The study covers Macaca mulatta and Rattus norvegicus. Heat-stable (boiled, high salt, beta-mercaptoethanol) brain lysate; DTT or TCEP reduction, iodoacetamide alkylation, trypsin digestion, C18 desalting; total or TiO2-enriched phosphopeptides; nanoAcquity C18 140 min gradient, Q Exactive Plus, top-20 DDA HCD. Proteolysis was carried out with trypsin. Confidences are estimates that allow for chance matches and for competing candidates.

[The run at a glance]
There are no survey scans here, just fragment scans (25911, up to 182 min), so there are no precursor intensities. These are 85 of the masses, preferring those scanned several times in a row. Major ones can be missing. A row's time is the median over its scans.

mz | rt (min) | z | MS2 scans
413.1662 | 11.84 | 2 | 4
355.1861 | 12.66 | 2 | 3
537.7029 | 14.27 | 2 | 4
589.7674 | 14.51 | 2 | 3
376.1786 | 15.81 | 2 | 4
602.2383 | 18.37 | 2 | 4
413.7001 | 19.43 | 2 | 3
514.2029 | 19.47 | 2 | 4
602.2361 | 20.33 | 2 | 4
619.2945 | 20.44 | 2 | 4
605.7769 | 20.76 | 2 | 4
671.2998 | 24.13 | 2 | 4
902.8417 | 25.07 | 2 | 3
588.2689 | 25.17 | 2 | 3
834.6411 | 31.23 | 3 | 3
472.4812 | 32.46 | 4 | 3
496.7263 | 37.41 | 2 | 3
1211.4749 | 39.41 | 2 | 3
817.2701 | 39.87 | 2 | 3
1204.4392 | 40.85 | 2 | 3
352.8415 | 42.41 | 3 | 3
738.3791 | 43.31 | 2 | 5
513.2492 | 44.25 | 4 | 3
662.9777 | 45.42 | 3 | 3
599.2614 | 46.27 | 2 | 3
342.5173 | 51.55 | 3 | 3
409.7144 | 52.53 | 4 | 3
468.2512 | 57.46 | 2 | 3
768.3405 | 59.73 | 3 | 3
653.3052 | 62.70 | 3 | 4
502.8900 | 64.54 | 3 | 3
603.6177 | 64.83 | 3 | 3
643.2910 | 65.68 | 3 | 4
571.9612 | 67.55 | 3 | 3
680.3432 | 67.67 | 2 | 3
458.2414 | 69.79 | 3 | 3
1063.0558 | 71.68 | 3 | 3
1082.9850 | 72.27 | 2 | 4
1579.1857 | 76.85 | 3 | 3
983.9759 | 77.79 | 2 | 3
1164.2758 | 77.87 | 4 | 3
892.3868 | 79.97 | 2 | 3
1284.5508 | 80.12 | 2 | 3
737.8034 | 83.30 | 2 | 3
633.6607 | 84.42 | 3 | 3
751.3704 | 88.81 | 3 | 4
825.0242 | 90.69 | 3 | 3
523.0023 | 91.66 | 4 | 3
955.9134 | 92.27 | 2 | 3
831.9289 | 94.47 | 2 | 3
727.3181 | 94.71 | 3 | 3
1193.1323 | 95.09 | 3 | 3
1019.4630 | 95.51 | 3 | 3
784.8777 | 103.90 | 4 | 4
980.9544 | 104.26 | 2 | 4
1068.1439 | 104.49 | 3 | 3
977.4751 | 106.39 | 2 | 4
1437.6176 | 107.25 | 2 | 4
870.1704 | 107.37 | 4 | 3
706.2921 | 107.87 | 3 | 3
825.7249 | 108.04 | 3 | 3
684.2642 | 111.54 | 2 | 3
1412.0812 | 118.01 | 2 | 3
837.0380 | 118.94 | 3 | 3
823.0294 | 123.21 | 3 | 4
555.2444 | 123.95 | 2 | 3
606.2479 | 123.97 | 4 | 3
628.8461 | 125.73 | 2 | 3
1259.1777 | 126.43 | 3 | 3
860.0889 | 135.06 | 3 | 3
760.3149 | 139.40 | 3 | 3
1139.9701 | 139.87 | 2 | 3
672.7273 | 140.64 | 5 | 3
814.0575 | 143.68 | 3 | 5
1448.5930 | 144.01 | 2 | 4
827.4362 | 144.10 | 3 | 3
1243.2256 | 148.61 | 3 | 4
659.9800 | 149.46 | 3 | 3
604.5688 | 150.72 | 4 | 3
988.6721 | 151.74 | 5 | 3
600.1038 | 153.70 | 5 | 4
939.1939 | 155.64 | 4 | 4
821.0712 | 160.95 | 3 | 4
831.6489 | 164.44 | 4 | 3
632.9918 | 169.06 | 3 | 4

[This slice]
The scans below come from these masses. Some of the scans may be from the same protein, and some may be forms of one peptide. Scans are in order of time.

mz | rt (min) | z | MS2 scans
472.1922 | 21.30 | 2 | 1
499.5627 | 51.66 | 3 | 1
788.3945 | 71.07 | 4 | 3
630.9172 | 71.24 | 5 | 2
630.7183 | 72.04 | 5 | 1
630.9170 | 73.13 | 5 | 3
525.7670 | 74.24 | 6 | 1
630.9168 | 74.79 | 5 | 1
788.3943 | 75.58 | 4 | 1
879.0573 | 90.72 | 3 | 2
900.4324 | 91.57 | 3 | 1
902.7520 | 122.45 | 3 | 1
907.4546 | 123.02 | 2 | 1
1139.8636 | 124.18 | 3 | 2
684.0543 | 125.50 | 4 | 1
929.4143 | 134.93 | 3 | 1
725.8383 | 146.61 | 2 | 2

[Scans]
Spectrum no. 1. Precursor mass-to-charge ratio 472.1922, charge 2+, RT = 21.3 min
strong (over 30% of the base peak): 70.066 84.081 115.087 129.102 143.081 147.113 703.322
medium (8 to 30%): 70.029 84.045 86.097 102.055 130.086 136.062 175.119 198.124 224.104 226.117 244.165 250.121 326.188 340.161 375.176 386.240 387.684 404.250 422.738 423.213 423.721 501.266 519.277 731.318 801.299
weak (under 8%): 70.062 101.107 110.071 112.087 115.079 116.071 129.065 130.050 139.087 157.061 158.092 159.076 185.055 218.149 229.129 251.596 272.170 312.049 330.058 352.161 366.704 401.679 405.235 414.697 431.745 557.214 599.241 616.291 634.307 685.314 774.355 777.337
Peak labels:
147.11  y1
404.25  y4
519.28  y5
634.31  y6
801.30  y7
143.08  b2
129.10  y1-H2O
130.09  y1-NH3
386.24  y4-H2O
501.27  y5-H2O
616.29  y6-H2O
703.32  y7-H3PO4
774.36  y8-H3PO4
387.68  y8-H3PO4++
115.09  a2
84.08  immonium K-NH3
86.10  immonium L/I
101.11  immonium K
Sequence: AAS[+79.9663]DDGSLK
Confidence: 90%
Other contenders: AASDDGS[+79.9663]LK, probability 10%
Localization is not certain.
Source protein: Unconventional myosin-XVIIIa (MYO18A, A0A5F8A5T5)

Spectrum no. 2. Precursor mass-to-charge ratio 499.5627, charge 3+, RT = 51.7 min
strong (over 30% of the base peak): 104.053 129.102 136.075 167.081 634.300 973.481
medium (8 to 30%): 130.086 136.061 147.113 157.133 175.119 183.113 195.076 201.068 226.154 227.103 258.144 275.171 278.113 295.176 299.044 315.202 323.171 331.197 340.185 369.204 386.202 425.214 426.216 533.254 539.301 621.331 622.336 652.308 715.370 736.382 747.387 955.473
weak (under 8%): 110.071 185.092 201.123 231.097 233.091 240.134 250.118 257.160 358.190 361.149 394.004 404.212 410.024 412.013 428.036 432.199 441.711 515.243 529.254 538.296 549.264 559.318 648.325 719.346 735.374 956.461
Peak labels:
147.11  y1
275.17  y2
404.21  y3
533.25  y4
634.30  y5
747.39  y6
973.48  y8
299.04  b2
129.10  y1-H2O
130.09  y1-NH3
257.16  y2-H2O
258.14  y2-NH3
386.20  y3-H2O
515.24  y4-H2O
955.47  y8-H2O
956.46  y8-NH3
201.07  b2-H3PO4
426.22  b4-H3PO4
652.31  b6-H3PO4
340.19  int(PEL)
104.05  immonium M
Sequence: MS[+79.9663]PKPELTEEQK
Confidence: 99%
Source protein: Centrin-2 (CETN2, F7HT47)

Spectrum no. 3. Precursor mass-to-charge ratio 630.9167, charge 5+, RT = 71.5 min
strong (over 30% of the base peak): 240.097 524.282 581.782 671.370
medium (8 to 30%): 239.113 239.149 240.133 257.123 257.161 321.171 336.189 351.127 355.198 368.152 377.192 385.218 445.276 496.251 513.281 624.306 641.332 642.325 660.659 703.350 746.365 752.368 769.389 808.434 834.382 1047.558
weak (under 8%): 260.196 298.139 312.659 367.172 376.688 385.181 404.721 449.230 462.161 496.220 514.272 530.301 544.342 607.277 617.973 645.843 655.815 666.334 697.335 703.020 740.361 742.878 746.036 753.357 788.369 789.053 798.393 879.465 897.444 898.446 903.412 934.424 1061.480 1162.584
Peak labels:
260.20  y2
445.28  y4
671.37  y6
336.19  y6++
808.43  y7
404.72  y7++
879.47  y8
1047.56  y10
524.28  y10++
1162.58  y11
645.84  y12++
742.88  y14++
666.33  y18+++
257.16  b2
385.22  b3
513.28  b4
641.33  b5
321.17  b5++
769.39  b6
897.44  b7
449.23  b7++
798.39  y15-NH3++
239.15  b2-H2O
240.13  b2-NH3
496.25  b4-NH3
624.31  b5-NH3
312.66  b5-NH3++
752.37  b6-NH3
376.69  b6-NH3++
257.12  int(QQ)
377.19  int(PAAH)
385.18  int(QQQ)
898.45  b7 isotope
Sequence: KQQQQQQQQQQQQGHKDPAAHPEGQLK as its M+1 isotope
Confidence: 70%
Other contenders: something else, probability 30%
Source protein: Nucleobindin-1 (NUCB1, F6ZVE3), if the peptide is right

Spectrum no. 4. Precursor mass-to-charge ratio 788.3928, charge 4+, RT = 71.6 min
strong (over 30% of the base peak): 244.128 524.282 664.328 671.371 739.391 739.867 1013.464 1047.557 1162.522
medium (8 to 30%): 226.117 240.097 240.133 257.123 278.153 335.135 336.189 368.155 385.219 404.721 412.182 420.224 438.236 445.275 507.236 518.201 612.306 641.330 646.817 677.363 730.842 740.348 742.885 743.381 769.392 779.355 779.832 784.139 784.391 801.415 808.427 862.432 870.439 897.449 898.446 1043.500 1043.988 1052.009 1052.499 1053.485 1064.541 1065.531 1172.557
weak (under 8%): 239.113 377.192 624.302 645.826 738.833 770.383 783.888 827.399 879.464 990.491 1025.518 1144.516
Peak labels:
445.28  y4
671.37  y6
336.19  y6++
808.43  y7
404.72  y7++
879.46  y8
1047.56  y10
524.28  y10++
742.89  y14++
385.22  b3
641.33  b5
769.39  b6
897.45  b7
1025.52  b8
1052.01  b17++
862.43  y8-NH3
990.49  y18-NH3++
240.13  b2-NH3
624.30  b5-NH3
1043.50  b17-NH3++
783.89  precursor-NH3++++
377.19  int(PAAH)
412.18  int(PEGQ)
743.38  y14++ isotope
784.14  precursor-NH3++++ isotope
784.39  precursor-NH3++++ 2nd isotope
898.45  b7 isotope
Sequence: KQQQQQQQQQQQQGHKDPAAHPEGQLK as its M+1 isotope
Confidence: 55%
Other contenders: KQQQQQQQQQQ[+0.9840]QQGHKDPAAHPEGQLK, probability 5%; KQQQQQQQQQ[+0.9840]QQQGHKDPAAHPEGQLK, probability 5%; KQQQQQQQQQQQ[+0.9840]QGHKDPAAHPEGQLK, probability 5%; something else, probability 30%
Source protein: Nucleobindin-1 (NUCB1, F6ZVE3), if the peptide is right

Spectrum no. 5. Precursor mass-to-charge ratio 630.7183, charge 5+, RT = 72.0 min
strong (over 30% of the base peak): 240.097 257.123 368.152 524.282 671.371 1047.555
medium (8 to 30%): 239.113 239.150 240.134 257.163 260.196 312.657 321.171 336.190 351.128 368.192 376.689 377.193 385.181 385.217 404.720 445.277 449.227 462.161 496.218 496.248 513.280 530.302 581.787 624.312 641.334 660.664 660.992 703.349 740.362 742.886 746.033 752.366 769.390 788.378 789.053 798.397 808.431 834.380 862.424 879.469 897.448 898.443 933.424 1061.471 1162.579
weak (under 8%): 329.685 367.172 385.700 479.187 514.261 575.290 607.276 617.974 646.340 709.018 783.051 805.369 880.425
Peak labels:
260.20  y2
445.28  y4
671.37  y6
336.19  y6++
808.43  y7
404.72  y7++
879.47  y8
1047.56  y10
524.28  y10++
1162.58  y11
581.79  y11++
742.89  y14++
709.02  y19+++
257.16  b2
385.22  b3
513.28  b4
641.33  b5
321.17  b5++
769.39  b6
897.45  b7
449.23  b7++
798.40  y15-NH3++
862.42  y16-NH3++
239.15  b2-H2O
240.13  b2-NH3
368.19  b3-NH3
496.25  b4-NH3
624.31  b5-NH3
312.66  b5-NH3++
752.37  b6-NH3
376.69  b6-NH3++
880.43  b7-NH3
257.12  int(QQ)
377.19  int(PAAH)
385.18  int(QQQ)
Sequence: KQQQQQQQQQQQQGHKDPAAHPEGQLK
Confidence: 99%
Source protein: Nucleobindin-1 (NUCB1, F6ZVE3)

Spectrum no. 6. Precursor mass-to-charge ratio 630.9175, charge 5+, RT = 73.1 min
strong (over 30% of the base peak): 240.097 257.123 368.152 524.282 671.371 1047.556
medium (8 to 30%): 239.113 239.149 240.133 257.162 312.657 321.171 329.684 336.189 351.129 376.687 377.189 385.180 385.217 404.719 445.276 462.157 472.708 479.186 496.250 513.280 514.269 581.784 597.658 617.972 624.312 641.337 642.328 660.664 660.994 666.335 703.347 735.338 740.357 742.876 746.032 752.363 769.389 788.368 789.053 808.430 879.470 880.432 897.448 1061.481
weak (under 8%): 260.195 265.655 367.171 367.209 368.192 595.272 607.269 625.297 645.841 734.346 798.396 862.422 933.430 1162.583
Peak labels:
260.20  y2
445.28  y4
671.37  y6
336.19  y6++
808.43  y7
404.72  y7++
879.47  y8
1047.56  y10
524.28  y10++
1162.58  y11
645.84  y12++
742.88  y14++
666.34  y18+++
257.16  b2
385.22  b3
513.28  b4
641.34  b5
321.17  b5++
769.39  b6
897.45  b7
798.40  y15-NH3++
862.42  y16-NH3++
239.15  b2-H2O
240.13  b2-NH3
367.21  b3-H2O
368.19  b3-NH3
496.25  b4-NH3
624.31  b5-NH3
312.66  b5-NH3++
752.36  b6-NH3
376.69  b6-NH3++
880.43  b7-NH3
257.12  int(QQ)
385.18  int(QQQ)
377.19  b6-NH3++ isotope
Sequence: KQQQQQQQQQQQQGHKDPAAHPEGQLK as its M+1 isotope
Confidence: 70%
Other contenders: something else, probability 30%
Source protein: Nucleobindin-1 (NUCB1, F6ZVE3), if the peptide is right

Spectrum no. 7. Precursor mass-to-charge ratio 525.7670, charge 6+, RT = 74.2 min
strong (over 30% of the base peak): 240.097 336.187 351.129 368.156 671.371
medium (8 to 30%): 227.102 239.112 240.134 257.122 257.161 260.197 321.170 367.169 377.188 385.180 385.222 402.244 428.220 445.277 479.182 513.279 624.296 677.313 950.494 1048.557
Same neutral mass as scan 5, at another charge, but 2 min later. Shared peaks include that scan's b2, b3, b4, b5++, y2, y4, y6 and y6++.
Peak labels:
260.20  y2
445.28  y4
671.37  y6
336.19  y6++
950.49  y9
257.16  b2
385.22  b3
513.28  b4
321.17  b5++
240.13  b2-NH3
227.10  int(PE)
257.12  int(QQ)
385.18  int(QQQ)
Sequence: KQQQQQQQQQQQQGHKDPAAHPEGQLK
Confidence: 90%
Source protein: Nucleobindin-1 (NUCB1, F6ZVE3)

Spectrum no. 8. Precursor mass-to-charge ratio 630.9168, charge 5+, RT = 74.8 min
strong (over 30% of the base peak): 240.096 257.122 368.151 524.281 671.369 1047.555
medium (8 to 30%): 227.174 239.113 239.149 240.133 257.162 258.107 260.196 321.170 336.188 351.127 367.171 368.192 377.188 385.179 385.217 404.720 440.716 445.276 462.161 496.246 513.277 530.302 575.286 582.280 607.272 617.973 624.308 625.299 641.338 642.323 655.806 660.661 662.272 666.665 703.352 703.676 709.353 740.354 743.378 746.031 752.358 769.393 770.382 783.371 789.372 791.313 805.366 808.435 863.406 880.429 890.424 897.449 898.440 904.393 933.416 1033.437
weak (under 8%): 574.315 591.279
Peak labels:
260.20  y2
445.28  y4
574.32  y5
671.37  y6
336.19  y6++
808.44  y7
404.72  y7++
1047.56  y10
524.28  y10++
257.16  b2
385.22  b3
513.28  b4
641.34  b5
321.17  b5++
769.39  b6
897.45  b7
239.15  b2-H2O
240.13  b2-NH3
368.19  b3-NH3
496.25  b4-NH3
624.31  b5-NH3
752.36  b6-NH3
880.43  b7-NH3
440.72  b7-NH3++
257.12  int(QQ)
385.18  int(QQQ)
Sequence: KQQQQQQQQQQQQGHKDPAAHPEGQLK as its M+1 isotope
Confidence: 65%
Other contenders: something else, probability 35%
Source protein: Nucleobindin-1 (NUCB1, F6ZVE3), if the peptide is right

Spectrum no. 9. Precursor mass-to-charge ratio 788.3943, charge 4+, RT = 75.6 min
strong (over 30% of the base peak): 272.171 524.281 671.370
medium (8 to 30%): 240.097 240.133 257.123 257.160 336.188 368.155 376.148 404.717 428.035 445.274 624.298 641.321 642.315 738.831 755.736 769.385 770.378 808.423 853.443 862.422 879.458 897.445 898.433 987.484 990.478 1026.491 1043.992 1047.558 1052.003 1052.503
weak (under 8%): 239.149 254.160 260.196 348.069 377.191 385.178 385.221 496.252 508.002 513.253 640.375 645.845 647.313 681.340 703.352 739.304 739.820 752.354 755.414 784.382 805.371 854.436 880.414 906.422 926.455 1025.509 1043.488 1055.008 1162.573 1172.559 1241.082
Peak labels:
260.20  y2
445.27  y4
671.37  y6
336.19  y6++
808.42  y7
404.72  y7++
879.46  y8
1047.56  y10
524.28  y10++
1162.57  y11
645.85  y12++
257.16  b2
385.22  b3
769.39  b6
897.45  b7
1025.51  b8
513.25  b8++
641.32  b10++
1052.00  b17++
862.42  y16-NH3++
926.46  y17-NH3++
990.48  y18-NH3++
239.15  b2-H2O
240.13  b2-NH3
496.25  b4-NH3
624.30  b5-NH3
752.35  b6-NH3
880.41  b7-NH3
1043.49  b17-NH3++
257.12  int(QQ)
377.19  int(PAAH)
1043.99  b17-NH3++ isotope
1052.50  b17++ isotope
Sequence: KQQQQQQQQQQQQGHKDPAAHPEGQLK as its M+1 isotope
Confidence: 75%
Other contenders: something else, probability 25%
Source protein: Nucleobindin-1 (NUCB1, F6ZVE3), if the peptide is right

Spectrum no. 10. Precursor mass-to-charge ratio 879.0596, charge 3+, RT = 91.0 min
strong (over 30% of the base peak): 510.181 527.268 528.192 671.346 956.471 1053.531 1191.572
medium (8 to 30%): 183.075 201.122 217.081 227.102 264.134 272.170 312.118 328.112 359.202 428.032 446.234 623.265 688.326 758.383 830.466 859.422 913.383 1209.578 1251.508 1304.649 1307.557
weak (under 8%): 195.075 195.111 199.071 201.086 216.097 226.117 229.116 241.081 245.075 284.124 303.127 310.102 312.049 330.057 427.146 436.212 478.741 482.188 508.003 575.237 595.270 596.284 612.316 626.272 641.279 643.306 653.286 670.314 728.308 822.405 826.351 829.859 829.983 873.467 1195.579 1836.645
Peak labels:
272.17  y2
359.20  y3
446.23  y4
671.35  y6
758.38  y7
859.42  y8
956.47  y9
478.74  y9++
1053.53  y10
527.27  y10++
1307.56  y12
183.08  b2
312.12  b3
427.15  b4
528.19  b5
641.28  b6
728.31  b7
913.38  b9
1209.58  y12-H3PO4
510.18  b5-H2O
623.27  b6-H2O
284.12  a3
195.11  int(PP)
199.07  int(DT-H2O)
201.09  int(AE)
201.12  int(IS)
216.10  int(SQ)
217.08  int(DT)
226.12  int(PQ)
245.08  int(ED)
303.13  int(SSQ)
Sequence: [-17.0265]-QAEDTISNASSQLSS[+79.9663]PPTSPQSSPR
Confidence: 85%
Other contenders: [-17.0265]-QAEDTISNASSQLS[+79.9663]SPPTSPQSSPR, probability 15%
Localization is not certain.
Source protein: Rap guanine nucleotide exchange factor 2 (RAPGEF2, A0A1D5Q7Y4)

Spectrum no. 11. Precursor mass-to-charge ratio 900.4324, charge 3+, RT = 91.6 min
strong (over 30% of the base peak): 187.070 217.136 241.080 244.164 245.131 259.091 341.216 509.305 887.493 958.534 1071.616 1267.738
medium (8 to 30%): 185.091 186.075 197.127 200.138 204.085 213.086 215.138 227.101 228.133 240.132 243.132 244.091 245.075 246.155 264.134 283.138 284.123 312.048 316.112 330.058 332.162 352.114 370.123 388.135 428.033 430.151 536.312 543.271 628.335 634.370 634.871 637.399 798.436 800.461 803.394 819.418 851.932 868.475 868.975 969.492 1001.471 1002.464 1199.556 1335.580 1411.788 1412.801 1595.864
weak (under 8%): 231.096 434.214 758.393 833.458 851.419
Peak labels:
244.16  y2
341.22  y3
509.31  y5
637.40  y6
800.46  y7
887.49  y8
958.53  y9
1071.62  y10
536.31  y10++
1267.74  y12
634.37  y12++
1411.79  y14
1595.86  y16
798.44  y16++
245.13  b2
332.16  b3
868.48  y18-H3PO4++
969.49  y20-H3PO4++
217.14  a2
185.09  int(PS)
187.07  int(DA)
197.13  int(PV)
868.98  y18-H3PO4++ isotope
1412.80  y14 isotope
Sequence: LMSSSGTSDAS[+79.9663]PSGSPVLASYKPAPPK
Confidence: 80%
Other contenders: LMSSSGTS[+79.9663]DASPSGSPVLASYKPAPPK, probability 5%; something else, probability 15%
Localization is not certain.
Source protein: Coiled-coil domain containing 92 (CCDC92, A0A5F7ZQS1)

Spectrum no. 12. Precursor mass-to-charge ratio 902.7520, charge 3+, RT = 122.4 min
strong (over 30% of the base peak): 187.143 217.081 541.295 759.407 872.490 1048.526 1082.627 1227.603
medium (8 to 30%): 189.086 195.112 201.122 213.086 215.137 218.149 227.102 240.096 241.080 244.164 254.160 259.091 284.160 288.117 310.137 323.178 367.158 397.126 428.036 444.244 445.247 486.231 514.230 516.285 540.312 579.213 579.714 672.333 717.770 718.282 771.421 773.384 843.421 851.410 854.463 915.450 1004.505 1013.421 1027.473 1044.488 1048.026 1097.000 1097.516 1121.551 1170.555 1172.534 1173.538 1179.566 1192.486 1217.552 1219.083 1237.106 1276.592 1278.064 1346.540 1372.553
Peak labels:
445.25  y5
516.29  y6
759.41  y9
872.49  y10
1082.63  y12
1097.00  y21++
1170.56  y22++
1276.59  y24++
367.16  b4
514.23  b5
1346.54  b12
854.46  y10-H2O
672.33  y14-NH3++
1004.51  y20-H3PO4++
1044.49  y20-H2O++
1048.03  y21-H3PO4++
1121.55  y22-H3PO4++
1227.60  y24-H3PO4++
1217.55  b25-H3PO4++
486.23  a5
310.14  int(PPD)
1048.53  y21-H3PO4++ isotope
Sequence: GPPDFSSDEEREPT[+79.9663]PILGSVAAAAGR
Confidence: 85%
Other contenders: something else, probability 15%
Source protein: Thymopoietin (TMPO, F7HAU0)

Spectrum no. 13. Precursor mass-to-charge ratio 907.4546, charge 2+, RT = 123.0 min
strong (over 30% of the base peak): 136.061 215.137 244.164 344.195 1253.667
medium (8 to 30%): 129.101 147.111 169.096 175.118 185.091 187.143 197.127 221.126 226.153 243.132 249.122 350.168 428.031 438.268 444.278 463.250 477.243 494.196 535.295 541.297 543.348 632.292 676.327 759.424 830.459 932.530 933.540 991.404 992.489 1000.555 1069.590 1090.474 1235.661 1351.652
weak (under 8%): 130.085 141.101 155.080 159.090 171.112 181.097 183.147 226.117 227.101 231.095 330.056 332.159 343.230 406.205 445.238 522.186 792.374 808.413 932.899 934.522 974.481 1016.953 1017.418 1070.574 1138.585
Peak labels:
147.11  y1
244.16  y2
343.23  y3
444.28  y4
543.35  y5
759.42  y7
830.46  y8
1000.56  y10
1351.65  y13
676.33  y13++
215.14  b2
463.25  b4
129.10  y1-H2O
130.09  y1-NH3
226.15  y2-H2O
1069.59  y11-H3PO4
535.30  y11-H3PO4++
1253.67  y13-H3PO4
197.13  b2-H2O
344.20  b3-H2O
445.24  b4-H2O
187.14  a2
171.11  int(GI)
185.09  int(PS)
221.13  int(TF-CO)
249.12  int(TF)
332.16  int(TFT-H2O)
350.17  int(TFT)
Sequence: ITFTPSS[+79.9663]GIASEVTVPK
Confidence: 95%
Source protein: Tenascin-R (TNR, F6QQZ0)

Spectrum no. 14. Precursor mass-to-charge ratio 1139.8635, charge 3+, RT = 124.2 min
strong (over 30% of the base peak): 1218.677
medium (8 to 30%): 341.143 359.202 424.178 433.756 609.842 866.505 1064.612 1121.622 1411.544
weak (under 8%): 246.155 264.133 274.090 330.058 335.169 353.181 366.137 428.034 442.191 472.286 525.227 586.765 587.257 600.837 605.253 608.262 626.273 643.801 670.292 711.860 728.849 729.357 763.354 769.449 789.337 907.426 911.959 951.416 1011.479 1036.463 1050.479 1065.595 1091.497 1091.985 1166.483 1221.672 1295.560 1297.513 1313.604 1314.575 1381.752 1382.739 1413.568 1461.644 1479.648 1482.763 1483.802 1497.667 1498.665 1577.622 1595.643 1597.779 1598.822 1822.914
Peak labels:
359.20  y3
472.29  y4
769.45  y7
866.51  y8
433.76  y8++
1064.61  y10
1121.62  y11
1218.68  y12
609.84  y12++
1381.75  y13
1482.76  y14
1822.91  y17
911.96  y17++
1166.48  b11
1297.51  b12
1411.54  b13
1595.64  b15
600.84  y12-H2O++
1497.67  b15-H3PO4
1577.62  b15-H2O
341.14  int(PQD)
353.18  int(PGPT)
442.19  int(PQDT)
525.23  int(PSPQD)
605.25  int(PQDTY)
626.27  int(PSPQDT)
1498.67  b15-H3PO4 isotope
Sequence: TSSDS[+79.9663]ALHTSVMNPSPQDTYPGPTPPSILPSR
Confidence: 20%
Other contenders: T[+79.9663]SSDSALHTSVMNPSPQDTYPGPTPPSILPSR, probability 20%; TSS[+79.9663]DSALHTSVMNPSPQDTYPGPTPPSILPSR, probability 15%; TS[+79.9663]SDSALHTSVMNPSPQDTYPGPTPPSILPSR, probability 15%; something else, probability 30%
Localization is not certain.
Source protein: CREB-regulated transcription coactivator 2 (CRTC2, F7AMV1), if the peptide is right

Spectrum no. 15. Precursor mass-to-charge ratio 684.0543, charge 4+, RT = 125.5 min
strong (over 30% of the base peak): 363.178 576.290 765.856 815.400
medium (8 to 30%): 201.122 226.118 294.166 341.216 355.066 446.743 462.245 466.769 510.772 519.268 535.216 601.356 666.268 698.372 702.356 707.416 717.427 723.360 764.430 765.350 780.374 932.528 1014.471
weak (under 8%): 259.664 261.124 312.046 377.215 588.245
Peak labels:
363.18  y3
462.25  y4
519.27  y5
576.29  y6
723.36  y7
780.37  y8
Sequence: ASSKNDLQS[+79.9663]PTEHISDYGFGGVMGR
Confidence: 50%
Other contenders: ASSKNDLQSPTEHIS[+79.9663]DYGFGGVMGR, probability 15%; ASS[+79.9663]KNDLQSPTEHISDYGFGGVMGR, probability 10%; AS[+79.9663]SKNDLQSPTEHISDYGFGGVMGR, probability 10%; something else, probability 15%
Localization is not certain.
Source protein: SLIT-ROBO Rho GTPase activating protein 3 (SRGAP3, F7HDV0)

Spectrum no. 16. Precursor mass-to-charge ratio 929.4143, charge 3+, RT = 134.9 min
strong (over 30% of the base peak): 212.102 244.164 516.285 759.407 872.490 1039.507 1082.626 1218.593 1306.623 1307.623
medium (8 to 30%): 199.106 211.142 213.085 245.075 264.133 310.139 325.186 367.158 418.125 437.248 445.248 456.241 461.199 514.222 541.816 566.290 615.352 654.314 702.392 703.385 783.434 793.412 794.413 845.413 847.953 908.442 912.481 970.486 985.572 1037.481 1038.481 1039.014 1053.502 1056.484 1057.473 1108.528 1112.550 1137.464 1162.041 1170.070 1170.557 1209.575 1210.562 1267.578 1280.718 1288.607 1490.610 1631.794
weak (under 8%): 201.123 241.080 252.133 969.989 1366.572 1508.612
Against scan 12, this peptide measures about 79.99 Da heavier. Shared peaks include that scan's b4, b5, y5, y6, y9, y10 and y12.
Peak labels:
445.25  y5
516.29  y6
615.35  y7
702.39  y8
759.41  y9
872.49  y10
985.57  y11
1082.63  y12
541.82  y12++
1280.72  y14
783.43  y16++
847.95  y17++
912.48  y18++
969.99  y19++
1053.50  y20++
252.13  b3
367.16  b4
514.22  b5
1267.58  y24-H3PO4++
310.14  int(PPD)
970.49  y19++ isotope
Sequence: GPPDFS[+79.9663]S[+79.9663]DEEREPTPILGSVAAAAGR
Confidence: 90%
Source protein: Thymopoietin (TMPO, F7HAU0)

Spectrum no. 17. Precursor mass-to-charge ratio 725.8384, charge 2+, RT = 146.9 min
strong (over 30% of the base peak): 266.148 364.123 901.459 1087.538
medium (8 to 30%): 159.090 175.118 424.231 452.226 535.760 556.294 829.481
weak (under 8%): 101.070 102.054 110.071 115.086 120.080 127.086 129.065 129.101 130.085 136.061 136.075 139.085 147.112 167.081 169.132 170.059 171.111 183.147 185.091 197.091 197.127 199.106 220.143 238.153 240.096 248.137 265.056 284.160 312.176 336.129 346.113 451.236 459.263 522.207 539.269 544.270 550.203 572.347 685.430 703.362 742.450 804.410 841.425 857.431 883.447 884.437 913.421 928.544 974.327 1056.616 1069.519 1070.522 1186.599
Peak labels:
175.12  y1
312.18  y2
556.29  y4
703.36  y5
804.41  y6
901.46  y7
451.24  y7++
1087.54  y8
544.27  y8++
1186.60  y9
265.06  b2
364.12  b3
550.20  b4
539.27  y4-NH3
883.45  y7-H2O
884.44  y7-NH3
1069.52  y8-H2O
1070.52  y8-NH3
535.76  y8-NH3++
167.08  b2-H3PO4
266.15  b3-H3PO4
346.11  b3-H2O
452.23  b4-H3PO4
336.13  a3
522.21  a4
169.13  int(PV-CO)
171.11  int(PT-CO)
197.13  int(PV)
199.11  int(PT)
110.07  immonium H
120.08  immonium F
159.09  immonium W
Sequence: S[+79.9663]PVWPTFPFHR
Confidence: 99%
Source protein: Cold shock domain-containing protein C2 (Csdc2, Q63430, Rattus norvegicus)

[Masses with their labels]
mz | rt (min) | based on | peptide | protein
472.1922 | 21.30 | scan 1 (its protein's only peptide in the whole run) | AAS[+79.9663]DDGSLK (site uncertain) | MYO18A (rests on one peptide)
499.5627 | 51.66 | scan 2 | MS[+79.9663]PKPELTEEQK | CETN2
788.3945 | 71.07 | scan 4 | KQQQQQQQQQQQQGHKDPAAHPEGQLK as its M+1 isotope (uncertain) | NUCB1, if the peptide is right
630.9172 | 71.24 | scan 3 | KQQQQQQQQQQQQGHKDPAAHPEGQLK as its M+1 isotope (uncertain) | NUCB1, if the peptide is right
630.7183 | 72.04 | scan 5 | KQQQQQQQQQQQQGHKDPAAHPEGQLK | NUCB1
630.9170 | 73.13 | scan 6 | KQQQQQQQQQQQQGHKDPAAHPEGQLK as its M+1 isotope (uncertain) | NUCB1, if the peptide is right
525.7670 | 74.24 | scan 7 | KQQQQQQQQQQQQGHKDPAAHPEGQLK | NUCB1
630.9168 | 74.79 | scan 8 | KQQQQQQQQQQQQGHKDPAAHPEGQLK as its M+1 isotope (uncertain) | NUCB1, if the peptide is right
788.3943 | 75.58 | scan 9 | KQQQQQQQQQQQQGHKDPAAHPEGQLK as its M+1 isotope (uncertain) | NUCB1, if the peptide is right
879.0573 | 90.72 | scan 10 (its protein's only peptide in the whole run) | [-17.0265]-QAEDTISNASSQLSS[+79.9663]PPTSPQSSPR (site uncertain) | RAPGEF2 (rests on one peptide)
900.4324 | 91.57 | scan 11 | LMSSSGTSDAS[+79.9663]PSGSPVLASYKPAPPK (site uncertain) | CCDC92
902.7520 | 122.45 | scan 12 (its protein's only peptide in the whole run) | GPPDFSSDEEREPT[+79.9663]PILGSVAAAAGR | TMPO (rests on one peptide)
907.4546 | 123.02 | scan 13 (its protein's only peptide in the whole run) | ITFTPSS[+79.9663]GIASEVTVPK | TNR (rests on one peptide)
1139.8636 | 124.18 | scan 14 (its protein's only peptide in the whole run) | TSSDS[+79.9663]ALHTSVMNPSPQDTYPGPTPPSILPSR (only a guess) | CRTC2, if the peptide is right (rests on one peptide)
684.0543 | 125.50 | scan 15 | ASSKNDLQS[+79.9663]PTEHISDYGFGGVMGR (site uncertain) | SRGAP3
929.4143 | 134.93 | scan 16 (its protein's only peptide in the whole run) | GPPDFS[+79.9663]S[+79.9663]DEEREPTPILGSVAAAAGR | TMPO (rests on one peptide)
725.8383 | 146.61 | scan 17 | S[+79.9663]PVWPTFPFHR | Csdc2